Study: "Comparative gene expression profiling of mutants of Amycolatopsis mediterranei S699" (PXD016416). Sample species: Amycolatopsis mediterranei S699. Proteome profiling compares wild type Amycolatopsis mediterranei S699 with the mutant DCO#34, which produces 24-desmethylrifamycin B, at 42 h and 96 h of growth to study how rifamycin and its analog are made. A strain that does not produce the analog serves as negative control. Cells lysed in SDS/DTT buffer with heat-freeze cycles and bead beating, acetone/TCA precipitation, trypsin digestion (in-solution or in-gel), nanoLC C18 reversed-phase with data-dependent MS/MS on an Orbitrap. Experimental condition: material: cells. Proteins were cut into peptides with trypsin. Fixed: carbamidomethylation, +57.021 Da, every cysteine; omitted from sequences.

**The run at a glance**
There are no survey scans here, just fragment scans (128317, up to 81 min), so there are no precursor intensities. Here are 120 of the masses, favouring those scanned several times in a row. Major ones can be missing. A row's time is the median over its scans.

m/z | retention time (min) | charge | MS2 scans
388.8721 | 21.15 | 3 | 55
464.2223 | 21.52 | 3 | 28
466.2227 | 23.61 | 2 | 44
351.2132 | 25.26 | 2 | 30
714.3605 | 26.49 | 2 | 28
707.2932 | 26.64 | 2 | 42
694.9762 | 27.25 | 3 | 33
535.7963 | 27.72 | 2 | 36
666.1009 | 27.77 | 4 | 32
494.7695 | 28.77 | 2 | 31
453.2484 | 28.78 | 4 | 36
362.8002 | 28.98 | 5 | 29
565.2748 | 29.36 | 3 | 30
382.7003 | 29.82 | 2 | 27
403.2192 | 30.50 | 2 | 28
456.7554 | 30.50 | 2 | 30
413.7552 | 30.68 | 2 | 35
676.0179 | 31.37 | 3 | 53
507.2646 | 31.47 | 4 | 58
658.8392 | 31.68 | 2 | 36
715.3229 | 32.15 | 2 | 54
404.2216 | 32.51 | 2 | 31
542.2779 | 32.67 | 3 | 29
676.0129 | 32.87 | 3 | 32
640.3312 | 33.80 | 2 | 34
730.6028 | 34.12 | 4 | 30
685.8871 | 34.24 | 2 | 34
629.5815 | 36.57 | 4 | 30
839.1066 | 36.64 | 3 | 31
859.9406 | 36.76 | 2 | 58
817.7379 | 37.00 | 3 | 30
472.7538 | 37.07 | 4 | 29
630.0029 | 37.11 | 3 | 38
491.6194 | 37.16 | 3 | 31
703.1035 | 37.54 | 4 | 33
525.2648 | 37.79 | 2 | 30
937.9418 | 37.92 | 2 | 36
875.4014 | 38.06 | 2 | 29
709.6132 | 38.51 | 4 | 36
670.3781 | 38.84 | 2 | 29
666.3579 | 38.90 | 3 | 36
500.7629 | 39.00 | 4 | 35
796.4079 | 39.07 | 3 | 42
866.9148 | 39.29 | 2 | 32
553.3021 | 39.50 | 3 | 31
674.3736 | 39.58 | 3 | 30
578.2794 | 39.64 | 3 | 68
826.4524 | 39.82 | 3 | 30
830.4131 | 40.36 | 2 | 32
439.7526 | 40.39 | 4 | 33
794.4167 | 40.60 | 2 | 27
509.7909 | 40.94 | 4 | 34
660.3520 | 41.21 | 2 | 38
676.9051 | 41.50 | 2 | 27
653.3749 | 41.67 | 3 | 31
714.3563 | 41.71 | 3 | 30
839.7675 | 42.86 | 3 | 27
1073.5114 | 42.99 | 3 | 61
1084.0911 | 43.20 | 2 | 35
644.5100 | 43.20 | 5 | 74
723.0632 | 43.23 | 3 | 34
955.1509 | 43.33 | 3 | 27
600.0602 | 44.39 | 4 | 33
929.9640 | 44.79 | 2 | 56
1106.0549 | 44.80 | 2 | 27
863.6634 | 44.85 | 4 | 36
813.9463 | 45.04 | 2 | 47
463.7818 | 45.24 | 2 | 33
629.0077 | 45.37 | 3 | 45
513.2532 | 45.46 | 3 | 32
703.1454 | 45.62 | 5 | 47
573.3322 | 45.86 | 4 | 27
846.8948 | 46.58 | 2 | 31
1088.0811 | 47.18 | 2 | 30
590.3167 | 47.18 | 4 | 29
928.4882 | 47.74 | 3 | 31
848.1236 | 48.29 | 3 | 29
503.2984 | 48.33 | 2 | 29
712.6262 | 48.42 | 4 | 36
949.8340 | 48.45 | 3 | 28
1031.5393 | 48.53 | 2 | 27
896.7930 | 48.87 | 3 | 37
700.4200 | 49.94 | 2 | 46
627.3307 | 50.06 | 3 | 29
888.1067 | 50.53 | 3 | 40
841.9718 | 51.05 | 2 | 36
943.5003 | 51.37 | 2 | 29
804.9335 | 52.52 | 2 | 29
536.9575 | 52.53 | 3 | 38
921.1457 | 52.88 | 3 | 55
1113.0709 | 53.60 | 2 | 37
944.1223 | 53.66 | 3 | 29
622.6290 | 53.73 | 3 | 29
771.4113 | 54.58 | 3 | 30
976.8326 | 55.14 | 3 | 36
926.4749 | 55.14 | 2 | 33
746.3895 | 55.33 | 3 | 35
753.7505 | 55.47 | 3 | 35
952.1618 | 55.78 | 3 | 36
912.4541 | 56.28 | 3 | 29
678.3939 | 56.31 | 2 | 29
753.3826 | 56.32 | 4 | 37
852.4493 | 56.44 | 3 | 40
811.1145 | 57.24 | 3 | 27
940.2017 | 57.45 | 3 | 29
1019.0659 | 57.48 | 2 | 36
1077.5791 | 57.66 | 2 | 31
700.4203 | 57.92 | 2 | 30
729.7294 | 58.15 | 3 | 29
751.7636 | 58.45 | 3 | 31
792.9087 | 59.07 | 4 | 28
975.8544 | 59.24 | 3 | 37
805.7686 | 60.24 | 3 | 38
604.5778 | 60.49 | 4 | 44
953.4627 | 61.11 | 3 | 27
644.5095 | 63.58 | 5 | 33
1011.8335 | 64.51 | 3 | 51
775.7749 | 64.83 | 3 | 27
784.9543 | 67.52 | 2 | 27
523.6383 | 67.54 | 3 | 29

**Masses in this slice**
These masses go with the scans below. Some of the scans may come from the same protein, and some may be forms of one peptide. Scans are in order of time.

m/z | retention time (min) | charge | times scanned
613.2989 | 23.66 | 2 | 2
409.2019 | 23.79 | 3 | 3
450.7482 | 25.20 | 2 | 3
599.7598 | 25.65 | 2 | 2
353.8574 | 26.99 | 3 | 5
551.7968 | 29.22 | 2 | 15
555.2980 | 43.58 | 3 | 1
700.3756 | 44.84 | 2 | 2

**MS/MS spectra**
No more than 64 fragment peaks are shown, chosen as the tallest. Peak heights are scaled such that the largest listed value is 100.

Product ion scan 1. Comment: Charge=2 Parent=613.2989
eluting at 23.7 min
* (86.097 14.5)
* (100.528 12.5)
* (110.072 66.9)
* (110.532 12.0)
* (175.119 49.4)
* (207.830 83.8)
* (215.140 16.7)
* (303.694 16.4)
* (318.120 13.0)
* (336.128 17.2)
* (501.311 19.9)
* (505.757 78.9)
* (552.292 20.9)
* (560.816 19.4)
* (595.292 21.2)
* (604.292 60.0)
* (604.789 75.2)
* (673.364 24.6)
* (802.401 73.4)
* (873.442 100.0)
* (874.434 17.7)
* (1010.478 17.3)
Peak identities: 873.44 y8, 505.76 y9++, 604.79 precursor-NH3++, 802.40 y7, 110.07 immonium H, 604.29 precursor-H2O++, 175.12 y1, 673.36 y6, 501.31 y4, 336.13 b3-NH3, 86.10 immonium L/I
Candidate peptides: {"QSHAEGDNVLR": "almost certain, 99%"}
Source protein: GGDEF domain-containing protein (RAM_42285, A0A9R0P604)

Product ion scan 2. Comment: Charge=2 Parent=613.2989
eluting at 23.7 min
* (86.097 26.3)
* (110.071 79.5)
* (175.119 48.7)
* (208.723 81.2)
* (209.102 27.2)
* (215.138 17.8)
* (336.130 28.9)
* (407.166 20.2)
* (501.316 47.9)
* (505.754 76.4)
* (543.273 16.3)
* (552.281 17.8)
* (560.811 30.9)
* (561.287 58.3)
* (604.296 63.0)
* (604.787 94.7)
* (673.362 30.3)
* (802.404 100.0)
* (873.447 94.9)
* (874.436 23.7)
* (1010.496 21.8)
Same precursor as scan 1 and at about the same time. Recurring here: scan 1's y1, y4, y6, y7, y8 and y9++.
Peak identities: 802.40 y7, 873.45 y8, 604.79 precursor-NH3++, 110.07 immonium H, 505.75 y9++, 604.30 precursor-H2O++, 175.12 y1, 501.32 y4, 673.36 y6, 336.13 b3-NH3, 209.10 internal HA, 86.10 immonium L/I, 1010.50 y9, 407.17 b4-NH3
Candidate peptides: {"QSHAEGDNVLR": "almost certain, 99%"}
Source protein: GGDEF domain-containing protein (RAM_42285, A0A9R0P604)

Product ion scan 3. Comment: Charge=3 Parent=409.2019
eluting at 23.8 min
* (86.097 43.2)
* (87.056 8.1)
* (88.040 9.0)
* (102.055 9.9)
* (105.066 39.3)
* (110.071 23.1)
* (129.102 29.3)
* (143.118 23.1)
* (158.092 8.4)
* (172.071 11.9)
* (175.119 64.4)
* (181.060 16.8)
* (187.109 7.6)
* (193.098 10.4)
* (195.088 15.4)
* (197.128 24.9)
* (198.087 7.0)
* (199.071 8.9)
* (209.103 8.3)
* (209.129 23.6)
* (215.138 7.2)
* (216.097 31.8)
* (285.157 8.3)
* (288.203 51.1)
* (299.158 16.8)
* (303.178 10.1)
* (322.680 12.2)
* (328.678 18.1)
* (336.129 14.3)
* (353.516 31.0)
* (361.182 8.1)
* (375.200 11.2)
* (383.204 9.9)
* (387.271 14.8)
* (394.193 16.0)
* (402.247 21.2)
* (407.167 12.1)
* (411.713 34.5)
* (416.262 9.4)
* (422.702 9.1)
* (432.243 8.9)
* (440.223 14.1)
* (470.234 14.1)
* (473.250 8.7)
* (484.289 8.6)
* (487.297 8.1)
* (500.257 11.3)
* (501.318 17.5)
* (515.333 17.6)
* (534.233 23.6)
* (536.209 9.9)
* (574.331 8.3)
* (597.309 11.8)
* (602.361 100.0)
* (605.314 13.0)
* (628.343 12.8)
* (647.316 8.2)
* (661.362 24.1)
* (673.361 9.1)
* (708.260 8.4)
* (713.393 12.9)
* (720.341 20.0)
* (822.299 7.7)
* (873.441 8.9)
Same neutral mass as scan 1, at another charge and at about the same time. Shared peaks include scan 1's y1, y4, y6 and y8.
Peak identities: 175.12 y1, 288.20 y2, 86.10 immonium L/I, 216.10 b2, 110.07 immonium H, 501.32 y4, 387.27 y3, 336.13 b3-NH3, 407.17 b4-NH3, 536.21 b5-NH3, 102.06 immonium E, 673.36 y6, 88.04 immonium D, 199.07 b2-NH3, 873.44 y8, 484.29 y4-NH3, 708.26 b7-NH3, 158.09 y1-NH3, 87.06 immonium N, 822.30 b8-NH3, 198.09 b2-H2O
Candidate peptides: {"QSHAEGDNVLR": "almost certain, 99%"}
Source protein: GGDEF domain-containing protein (RAM_42285, A0A9R0P604)

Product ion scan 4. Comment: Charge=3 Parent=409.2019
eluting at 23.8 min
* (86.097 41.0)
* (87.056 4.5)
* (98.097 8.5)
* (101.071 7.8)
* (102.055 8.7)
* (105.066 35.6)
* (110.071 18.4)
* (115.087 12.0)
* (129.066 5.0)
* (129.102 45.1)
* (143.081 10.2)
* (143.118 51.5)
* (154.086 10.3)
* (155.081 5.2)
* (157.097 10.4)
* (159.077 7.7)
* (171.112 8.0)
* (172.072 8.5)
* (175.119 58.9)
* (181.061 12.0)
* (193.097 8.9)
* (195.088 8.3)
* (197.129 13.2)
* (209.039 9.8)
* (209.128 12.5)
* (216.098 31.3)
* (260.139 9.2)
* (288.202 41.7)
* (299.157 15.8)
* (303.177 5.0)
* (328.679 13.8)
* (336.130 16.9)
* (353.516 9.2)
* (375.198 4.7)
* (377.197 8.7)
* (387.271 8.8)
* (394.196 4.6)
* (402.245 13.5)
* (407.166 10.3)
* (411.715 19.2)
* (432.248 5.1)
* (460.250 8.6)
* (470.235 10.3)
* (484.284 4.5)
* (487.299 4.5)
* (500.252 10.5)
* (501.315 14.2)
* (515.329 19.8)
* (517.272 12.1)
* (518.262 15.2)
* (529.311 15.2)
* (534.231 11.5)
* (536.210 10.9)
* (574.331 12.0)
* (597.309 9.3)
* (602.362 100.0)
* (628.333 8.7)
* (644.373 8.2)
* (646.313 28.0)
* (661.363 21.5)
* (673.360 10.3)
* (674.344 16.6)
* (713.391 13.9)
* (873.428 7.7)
The same precursor as scan 3 and at about the same time. The peaks in common include scan 3's b2, y1, y2, y3, y4 and y6.
Peak identities: 175.12 y1, 288.20 y2, 86.10 immonium L/I, 216.10 b2, 110.07 immonium H, 336.13 b3-NH3, 501.32 y4, 536.21 b5-NH3, 673.36 y6, 407.17 b4-NH3, 387.27 y3, 102.06 immonium E, 101.07 a1, 484.28 y4-NH3, 87.06 immonium N
Candidate peptides: {"QSHAEGDNVLR": "almost certain, 99%"}
Source protein: GGDEF domain-containing protein (RAM_42285, A0A9R0P604)

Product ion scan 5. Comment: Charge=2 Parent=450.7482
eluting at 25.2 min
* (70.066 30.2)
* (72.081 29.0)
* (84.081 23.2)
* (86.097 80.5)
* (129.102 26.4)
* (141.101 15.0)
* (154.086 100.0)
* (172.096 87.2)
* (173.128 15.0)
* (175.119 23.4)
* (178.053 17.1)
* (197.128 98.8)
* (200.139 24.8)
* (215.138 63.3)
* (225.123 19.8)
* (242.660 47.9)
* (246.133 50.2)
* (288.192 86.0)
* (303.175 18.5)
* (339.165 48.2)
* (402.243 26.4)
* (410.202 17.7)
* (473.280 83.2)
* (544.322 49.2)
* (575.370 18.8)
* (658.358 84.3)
Peak identities: 658.36 y6, 473.28 y4, 86.10 immonium L/I, 215.14 a2, 339.17 b3-H2O, 72.08 immonium V, 402.24 y3, 175.12 y1, 225.12 b2-H2O, 303.18 y2, 410.20 b4-H2O
Candidate peptides: {"ELNAAVQR": "almost certain, 99%"}
Source protein: GGDEF domain-containing protein (RAM_42285, A0A9R0P604)

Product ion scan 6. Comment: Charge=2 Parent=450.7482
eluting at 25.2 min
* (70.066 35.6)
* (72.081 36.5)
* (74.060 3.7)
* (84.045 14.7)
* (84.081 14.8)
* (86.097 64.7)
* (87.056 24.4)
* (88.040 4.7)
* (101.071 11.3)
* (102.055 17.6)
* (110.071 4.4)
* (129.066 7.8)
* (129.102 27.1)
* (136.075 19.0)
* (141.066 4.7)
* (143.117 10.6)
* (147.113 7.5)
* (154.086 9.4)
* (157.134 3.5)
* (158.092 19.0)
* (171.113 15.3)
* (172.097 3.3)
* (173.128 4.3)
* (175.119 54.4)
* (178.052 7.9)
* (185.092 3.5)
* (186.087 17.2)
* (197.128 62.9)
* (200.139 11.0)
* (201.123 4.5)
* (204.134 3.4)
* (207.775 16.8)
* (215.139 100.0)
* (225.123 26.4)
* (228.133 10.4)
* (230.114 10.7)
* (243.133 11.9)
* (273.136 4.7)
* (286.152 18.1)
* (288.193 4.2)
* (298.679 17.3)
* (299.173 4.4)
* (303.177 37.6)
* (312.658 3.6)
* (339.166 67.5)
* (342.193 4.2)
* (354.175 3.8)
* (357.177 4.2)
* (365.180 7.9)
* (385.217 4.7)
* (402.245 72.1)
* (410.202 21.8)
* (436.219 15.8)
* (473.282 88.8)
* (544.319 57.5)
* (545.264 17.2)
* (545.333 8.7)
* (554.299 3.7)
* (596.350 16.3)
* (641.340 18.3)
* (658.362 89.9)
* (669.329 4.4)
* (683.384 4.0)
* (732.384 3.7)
Same precursor as scan 5 and at about the same time. Shared peaks include scan 5's y1, y2, y3, y4 and y6.
Peak identities: 215.14 a2, 658.36 y6, 473.28 y4, 402.25 y3, 339.17 b3-H2O, 86.10 immonium L/I, 544.32 y5, 175.12 y1, 303.18 y2, 72.08 immonium V, 225.12 b2-H2O, 87.06 immonium N, 410.20 b4-H2O, 158.09 y1-NH3, 641.34 y6-NH3, 286.15 y2-NH3, 102.06 a1, 186.09 internal NA, 171.11 internal AV, 84.05 immonium E-H2O, 243.13 b2, 101.07 immonium Q, 200.14 internal LN-CO, 143.12 internal AV-CO, 228.13 internal LN, 385.22 y3-NH3, 299.17 internal LNA, 357.18 b3
Candidate peptides: {"ELNAAVQR": "almost certain, 99%"}
Source protein: GGDEF domain-containing protein (RAM_42285, A0A9R0P604)

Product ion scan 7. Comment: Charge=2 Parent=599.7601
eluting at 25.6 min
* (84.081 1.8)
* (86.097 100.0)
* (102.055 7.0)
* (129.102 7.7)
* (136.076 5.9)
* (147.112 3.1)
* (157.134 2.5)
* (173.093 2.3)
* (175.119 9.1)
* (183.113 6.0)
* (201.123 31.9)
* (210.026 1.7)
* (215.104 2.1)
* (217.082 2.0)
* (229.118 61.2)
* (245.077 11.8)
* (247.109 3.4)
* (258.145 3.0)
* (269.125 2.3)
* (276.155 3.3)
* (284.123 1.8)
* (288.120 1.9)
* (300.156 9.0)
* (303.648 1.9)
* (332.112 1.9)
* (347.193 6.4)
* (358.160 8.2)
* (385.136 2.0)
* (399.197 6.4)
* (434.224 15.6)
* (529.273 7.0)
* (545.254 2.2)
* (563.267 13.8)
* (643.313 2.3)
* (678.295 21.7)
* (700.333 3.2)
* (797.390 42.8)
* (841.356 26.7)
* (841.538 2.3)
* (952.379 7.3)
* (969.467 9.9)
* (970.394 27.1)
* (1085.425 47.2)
Peak identities: 86.10 immonium L/I, 229.12 b2, 1085.43 y9, 201.12 a2, 970.39 y8, 841.36 y7, 678.30 y6, 434.22 y4, 563.27 y5, 245.08 internal DE, 358.16 b3, 129.10 y1-H2O, 952.38 y8-H2O, 102.06 immonium E, 347.19 y3, 136.08 immonium Y, 276.16 y2, 147.11 y1, 258.15 y2-H2O, 545.25 y5-H2O, 217.08 internal ES, 288.12 internal ESA, 84.08 immonium K-NH3
Candidate peptides: {"IDEYDESAEK": "almost certain, 99%"}
Source protein: GGDEF domain-containing protein (RAM_42285, A0A9R0P604)

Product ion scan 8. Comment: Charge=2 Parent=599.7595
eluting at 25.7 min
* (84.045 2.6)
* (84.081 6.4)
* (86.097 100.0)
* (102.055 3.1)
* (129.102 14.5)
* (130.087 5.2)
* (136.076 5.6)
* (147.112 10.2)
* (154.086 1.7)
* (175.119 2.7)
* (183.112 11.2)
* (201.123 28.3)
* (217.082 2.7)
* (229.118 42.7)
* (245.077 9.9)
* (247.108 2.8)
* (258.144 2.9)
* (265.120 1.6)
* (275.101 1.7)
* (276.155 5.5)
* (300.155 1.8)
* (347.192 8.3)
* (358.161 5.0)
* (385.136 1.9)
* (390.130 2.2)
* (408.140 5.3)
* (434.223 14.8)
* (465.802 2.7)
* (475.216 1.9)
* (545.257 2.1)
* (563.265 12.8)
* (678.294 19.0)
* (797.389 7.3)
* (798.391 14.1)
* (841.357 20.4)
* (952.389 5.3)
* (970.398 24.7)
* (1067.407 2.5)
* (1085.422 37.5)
Same precursor as scan 7 and at about the same time. The peaks in common include scan 7's y2, y3, y4, y5, y6, y7, y8 and y9.
Peak identities: 86.10 immonium L/I, 229.12 b2, 1085.42 y9, 201.12 a2, 970.40 y8, 841.36 y7, 678.29 y6, 434.22 y4, 129.10 y1-H2O, 563.27 y5, 147.11 y1, 245.08 internal DE, 347.19 y3, 84.08 immonium K-NH3, 136.08 immonium Y, 276.16 y2, 408.14 internal DEY, 952.39 y8-H2O, 130.09 y1-NH3, 358.16 b3, 102.06 immonium E, 258.14 y2-H2O, 217.08 internal ES, 84.05 immonium E-H2O, 1067.41 y9-H2O, 390.13 internal DEY-H2O, 545.26 y5-H2O
Candidate peptides: {"IDEYDESAEK": "almost certain, 99%"}
Source protein: GGDEF domain-containing protein (RAM_42285, A0A9R0P604)

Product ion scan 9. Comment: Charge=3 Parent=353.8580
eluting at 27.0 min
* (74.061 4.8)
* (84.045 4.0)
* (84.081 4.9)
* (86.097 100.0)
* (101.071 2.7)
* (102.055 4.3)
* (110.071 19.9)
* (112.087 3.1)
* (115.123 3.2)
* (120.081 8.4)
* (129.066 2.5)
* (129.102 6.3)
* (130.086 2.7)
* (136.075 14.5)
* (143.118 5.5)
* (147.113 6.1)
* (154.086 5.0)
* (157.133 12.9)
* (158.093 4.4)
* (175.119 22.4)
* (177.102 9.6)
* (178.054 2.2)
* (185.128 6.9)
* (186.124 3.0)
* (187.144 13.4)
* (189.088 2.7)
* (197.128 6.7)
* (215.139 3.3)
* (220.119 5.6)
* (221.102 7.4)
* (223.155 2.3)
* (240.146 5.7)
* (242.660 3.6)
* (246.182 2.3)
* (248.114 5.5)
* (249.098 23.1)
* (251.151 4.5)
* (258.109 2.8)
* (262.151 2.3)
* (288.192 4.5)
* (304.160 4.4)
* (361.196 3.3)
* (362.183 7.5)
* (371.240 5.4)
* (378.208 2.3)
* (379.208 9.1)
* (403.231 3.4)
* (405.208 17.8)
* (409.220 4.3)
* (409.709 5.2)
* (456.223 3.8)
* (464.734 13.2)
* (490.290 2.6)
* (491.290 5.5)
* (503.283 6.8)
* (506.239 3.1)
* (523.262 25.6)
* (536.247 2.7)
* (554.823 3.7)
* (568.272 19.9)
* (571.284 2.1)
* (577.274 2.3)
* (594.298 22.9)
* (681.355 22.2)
Peak identities: 86.10 immonium L/I, 175.12 y1, 681.36 y5, 110.07 immonium H, 568.27 y4, 405.21 y3, 136.08 immonium Y, 464.73 y7-H2O++, 379.21 b3, 362.18 b3-NH3, 409.71 y6++, 74.06 immonium T, 251.15 internal HL, 304.16 y2, 158.09 y1-NH3, 102.06 immonium E, 84.05 immonium E-H2O, 361.20 b3-H2O, 112.09 immonium R-NH3, 101.07 immonium Q, 223.16 internal HL-CO
Candidate peptides: {"LQHLYTER": "almost certain, 99%"}
Source protein: GGDEF domain-containing protein (RAM_42285, A0A9R0P604)

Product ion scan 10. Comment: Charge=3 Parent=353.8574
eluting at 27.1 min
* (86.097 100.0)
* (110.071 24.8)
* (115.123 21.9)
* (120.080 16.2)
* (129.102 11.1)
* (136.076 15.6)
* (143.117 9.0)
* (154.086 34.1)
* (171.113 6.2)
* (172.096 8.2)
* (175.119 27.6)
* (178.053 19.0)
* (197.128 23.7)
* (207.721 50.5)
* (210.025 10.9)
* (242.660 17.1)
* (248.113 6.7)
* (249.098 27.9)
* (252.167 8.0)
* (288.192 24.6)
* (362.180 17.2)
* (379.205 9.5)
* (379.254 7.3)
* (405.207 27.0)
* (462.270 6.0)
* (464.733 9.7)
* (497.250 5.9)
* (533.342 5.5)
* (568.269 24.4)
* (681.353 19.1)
Same precursor as scan 9 and at about the same time. Shared peaks include that scan's b3, y1, y3, y4 and y5.
Peak identities: 86.10 immonium L/I, 175.12 y1, 405.21 y3, 110.07 immonium H, 568.27 y4, 681.35 y5, 362.18 b3-NH3, 136.08 immonium Y, 464.73 y7-H2O++, 379.21 b3
Candidate peptides: {"LQHLYTER": "almost certain, 98%"}
Source protein: GGDEF domain-containing protein (RAM_42285, A0A9R0P604)

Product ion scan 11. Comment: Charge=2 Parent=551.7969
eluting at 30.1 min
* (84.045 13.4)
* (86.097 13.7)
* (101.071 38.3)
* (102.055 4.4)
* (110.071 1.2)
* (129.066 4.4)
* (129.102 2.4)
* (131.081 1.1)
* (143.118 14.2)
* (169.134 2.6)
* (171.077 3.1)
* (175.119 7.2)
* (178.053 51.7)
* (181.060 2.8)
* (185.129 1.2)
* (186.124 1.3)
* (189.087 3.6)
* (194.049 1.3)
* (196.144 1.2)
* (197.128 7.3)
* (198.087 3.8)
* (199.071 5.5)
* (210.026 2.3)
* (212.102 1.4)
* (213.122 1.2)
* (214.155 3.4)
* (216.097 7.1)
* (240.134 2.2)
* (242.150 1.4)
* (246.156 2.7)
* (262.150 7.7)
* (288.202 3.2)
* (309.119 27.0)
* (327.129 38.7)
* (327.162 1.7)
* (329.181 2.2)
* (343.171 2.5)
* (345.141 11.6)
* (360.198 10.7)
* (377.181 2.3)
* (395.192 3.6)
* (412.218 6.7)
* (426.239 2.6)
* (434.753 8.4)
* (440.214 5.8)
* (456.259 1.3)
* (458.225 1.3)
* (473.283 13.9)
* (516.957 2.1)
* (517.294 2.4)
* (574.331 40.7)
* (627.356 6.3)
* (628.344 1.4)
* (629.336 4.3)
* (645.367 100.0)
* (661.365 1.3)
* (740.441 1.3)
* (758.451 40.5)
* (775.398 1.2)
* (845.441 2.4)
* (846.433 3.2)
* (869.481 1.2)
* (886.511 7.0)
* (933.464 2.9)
Peak identities: 645.37 y6, 574.33 y5, 758.45 y7, 327.13 b3-H2O, 101.07 immonium Q, 473.28 y4, 86.10 immonium L/I, 84.05 immonium E-H2O, 345.14 b3, 360.20 y3, 434.75 y8-H2O++, 175.12 y1, 216.10 internal SQ, 886.51 y8, 627.36 y6-H2O, 440.21 b4-H2O, 199.07 b2-H2O, 102.06 a1, 198.09 internal SQ-H2O, 189.09 a2, 214.16 internal QI-CO, 246.16 y2, 343.17 y3-NH3, 329.18 internal SQI, 628.34 y6-NH3, 242.15 internal QI, 458.23 b4, 740.44 y7-H2O, 456.26 y4-NH3, 869.48 y8-NH3, 185.13 internal IA
Candidate peptides: {"ESQIATLNAR": "almost certain, 99%"}
Source protein: GGDEF domain-containing protein (RAM_42285, A0A9R0P604)

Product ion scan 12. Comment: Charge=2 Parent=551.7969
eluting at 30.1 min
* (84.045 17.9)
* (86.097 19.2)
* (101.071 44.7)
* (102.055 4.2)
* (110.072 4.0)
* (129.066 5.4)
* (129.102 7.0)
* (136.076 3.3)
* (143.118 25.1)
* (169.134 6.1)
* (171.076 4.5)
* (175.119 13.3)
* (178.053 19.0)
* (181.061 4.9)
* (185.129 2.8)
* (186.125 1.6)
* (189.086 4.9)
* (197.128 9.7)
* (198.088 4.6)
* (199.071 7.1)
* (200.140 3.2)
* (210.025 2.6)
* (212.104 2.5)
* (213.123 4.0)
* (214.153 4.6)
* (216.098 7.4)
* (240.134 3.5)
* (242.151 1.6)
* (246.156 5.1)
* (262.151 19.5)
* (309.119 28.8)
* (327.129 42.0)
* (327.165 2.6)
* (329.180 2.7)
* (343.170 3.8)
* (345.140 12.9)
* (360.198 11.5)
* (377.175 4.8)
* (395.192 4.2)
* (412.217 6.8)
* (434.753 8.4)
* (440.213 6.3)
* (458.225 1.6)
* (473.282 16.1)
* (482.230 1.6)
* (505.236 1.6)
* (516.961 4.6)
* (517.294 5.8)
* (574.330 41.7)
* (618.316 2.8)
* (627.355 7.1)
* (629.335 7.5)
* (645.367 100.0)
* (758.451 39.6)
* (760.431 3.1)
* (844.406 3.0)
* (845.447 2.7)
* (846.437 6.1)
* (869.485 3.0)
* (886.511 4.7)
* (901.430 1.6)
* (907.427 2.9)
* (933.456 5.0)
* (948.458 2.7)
Same precursor as scan 11 and at about the same time. The peaks in common include that scan's y1, y2, y3, y4, y5, y6, y7 and y8.
Peak identities: 645.37 y6, 101.07 immonium Q, 327.13 b3-H2O, 574.33 y5, 758.45 y7, 86.10 immonium L/I, 84.05 immonium E-H2O, 473.28 y4, 175.12 y1, 345.14 b3, 360.20 y3, 434.75 y8-H2O++, 216.10 internal SQ, 199.07 b2-H2O, 627.36 y6-H2O, 440.21 b4-H2O, 246.16 y2, 189.09 a2, 886.51 y8, 198.09 internal SQ-H2O, 214.15 internal QI-CO, 102.06 a1, 343.17 y3-NH3, 869.49 y8-NH3, 185.13 internal IA, 329.18 internal SQI, 458.23 b4, 242.15 internal QI
Candidate peptides: {"ESQIATLNAR": "almost certain, 99%"}
Source protein: GGDEF domain-containing protein (RAM_42285, A0A9R0P604)

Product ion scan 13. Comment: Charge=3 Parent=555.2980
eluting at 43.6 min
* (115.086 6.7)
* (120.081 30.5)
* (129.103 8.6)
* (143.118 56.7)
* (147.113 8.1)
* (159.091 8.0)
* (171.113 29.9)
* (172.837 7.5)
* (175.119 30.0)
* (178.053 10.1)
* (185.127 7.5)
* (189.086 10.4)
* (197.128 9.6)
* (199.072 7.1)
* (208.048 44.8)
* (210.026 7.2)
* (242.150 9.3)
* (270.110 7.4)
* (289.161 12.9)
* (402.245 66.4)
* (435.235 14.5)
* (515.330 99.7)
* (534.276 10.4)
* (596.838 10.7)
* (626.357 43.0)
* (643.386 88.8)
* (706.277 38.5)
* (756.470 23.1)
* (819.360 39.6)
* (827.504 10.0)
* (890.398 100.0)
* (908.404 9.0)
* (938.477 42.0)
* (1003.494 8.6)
Peak identities: 890.40 b9-H2O, 515.33 y4, 643.39 y5, 402.25 y3, 626.36 y5-NH3, 819.36 b8-H2O, 706.28 b7-H2O, 175.12 y1, 756.47 y6, 289.16 y2, 596.84 y10++, 189.09 a2, 827.50 y7, 242.15 internal LQ, 908.40 b9, 1003.49 b10-H2O, 185.13 internal IA, 270.11 b3-H2O, 199.07 b2-H2O
Candidate peptides: {"ESASPHDIALQLINR": "almost certain, 99%"}
Source protein: GGDEF domain-containing protein (RAM_42285, A0A9R0P604)

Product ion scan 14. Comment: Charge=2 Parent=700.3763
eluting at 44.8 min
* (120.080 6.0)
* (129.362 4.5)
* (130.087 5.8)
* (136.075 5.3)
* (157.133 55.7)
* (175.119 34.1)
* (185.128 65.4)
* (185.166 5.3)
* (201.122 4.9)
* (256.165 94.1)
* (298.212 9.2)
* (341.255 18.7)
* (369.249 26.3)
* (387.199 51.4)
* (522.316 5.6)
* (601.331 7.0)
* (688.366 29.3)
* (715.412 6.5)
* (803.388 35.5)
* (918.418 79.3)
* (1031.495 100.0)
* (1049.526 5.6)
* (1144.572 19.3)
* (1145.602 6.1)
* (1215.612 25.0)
Peak identities: 1031.50 y9, 256.17 b3, 918.42 y8, 185.13 b2, 157.13 a2, 387.20 y3, 803.39 y7, 175.12 y1, 688.37 y6, 369.25 b4, 1215.61 y11, 1144.57 y10, 341.26 a4, 298.21 internal LAI, 601.33 y5
Candidate peptides: {"ALAILDDSTIPDR": "almost certain, 99%"}
Source protein: GGDEF domain-containing protein (RAM_42285, A0A9R0P604)

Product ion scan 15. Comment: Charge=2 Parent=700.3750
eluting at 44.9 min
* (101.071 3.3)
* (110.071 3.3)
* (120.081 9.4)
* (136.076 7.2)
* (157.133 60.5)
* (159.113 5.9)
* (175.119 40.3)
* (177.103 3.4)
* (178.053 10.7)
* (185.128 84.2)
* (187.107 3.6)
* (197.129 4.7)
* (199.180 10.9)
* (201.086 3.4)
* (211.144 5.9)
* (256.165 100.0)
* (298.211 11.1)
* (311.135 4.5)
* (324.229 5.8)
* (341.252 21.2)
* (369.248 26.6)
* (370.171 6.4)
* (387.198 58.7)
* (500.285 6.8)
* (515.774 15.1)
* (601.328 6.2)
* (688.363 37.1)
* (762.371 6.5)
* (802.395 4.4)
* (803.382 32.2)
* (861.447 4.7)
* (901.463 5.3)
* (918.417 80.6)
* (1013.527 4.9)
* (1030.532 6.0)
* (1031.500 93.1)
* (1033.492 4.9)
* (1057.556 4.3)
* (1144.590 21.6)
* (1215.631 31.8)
The same precursor as scan 14 and at about the same time. The peaks in common include scan 14's y3, y5, y6, y7, y8, y9, y10 and y11.
Peak identities: 256.17 b3, 1031.50 y9, 185.13 b2, 918.42 y8, 157.13 a2, 387.20 y3, 175.12 y1, 688.36 y6, 803.38 y7, 1215.63 y11, 369.25 b4, 1144.59 y10, 341.25 a4, 298.21 internal LAI, 500.29 y4, 370.17 y3-NH3, 601.33 y5, 211.14 internal IP
Candidate peptides: {"ALAILDDSTIPDR": "almost certain, 99%"}
Source protein: GGDEF domain-containing protein (RAM_42285, A0A9R0P604)

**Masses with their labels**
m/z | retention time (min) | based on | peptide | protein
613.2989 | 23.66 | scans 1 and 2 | QSHAEGDNVLR | GGDEF domain-containing protein (A0A9R0P604)
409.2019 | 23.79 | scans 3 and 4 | QSHAEGDNVLR | GGDEF domain-containing protein (A0A9R0P604)
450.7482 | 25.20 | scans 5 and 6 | ELNAAVQR | GGDEF domain-containing protein (A0A9R0P604)
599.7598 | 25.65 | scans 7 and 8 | IDEYDESAEK | GGDEF domain-containing protein (A0A9R0P604)
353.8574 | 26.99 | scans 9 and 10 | LQHLYTER | GGDEF domain-containing protein (A0A9R0P604)
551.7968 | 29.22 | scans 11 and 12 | ESQIATLNAR | GGDEF domain-containing protein (A0A9R0P604)
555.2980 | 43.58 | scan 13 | ESASPHDIALQLINR | GGDEF domain-containing protein (A0A9R0P604)
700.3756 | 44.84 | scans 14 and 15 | ALAILDDSTIPDR | GGDEF domain-containing protein (A0A9R0P604)

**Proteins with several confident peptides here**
- Scans 1, 2, 3, 4, 5, 6, 7, 8, 9, 10, 11, 12, 13, 14 and 15: 7 peptides of GGDEF domain-containing protein (RAM_42285, A0A9R0P604). These scans cover residues 32-39, 136-148, 192-206, 220-229, 281-288, 375-384 and 448-458 of its 584 residues.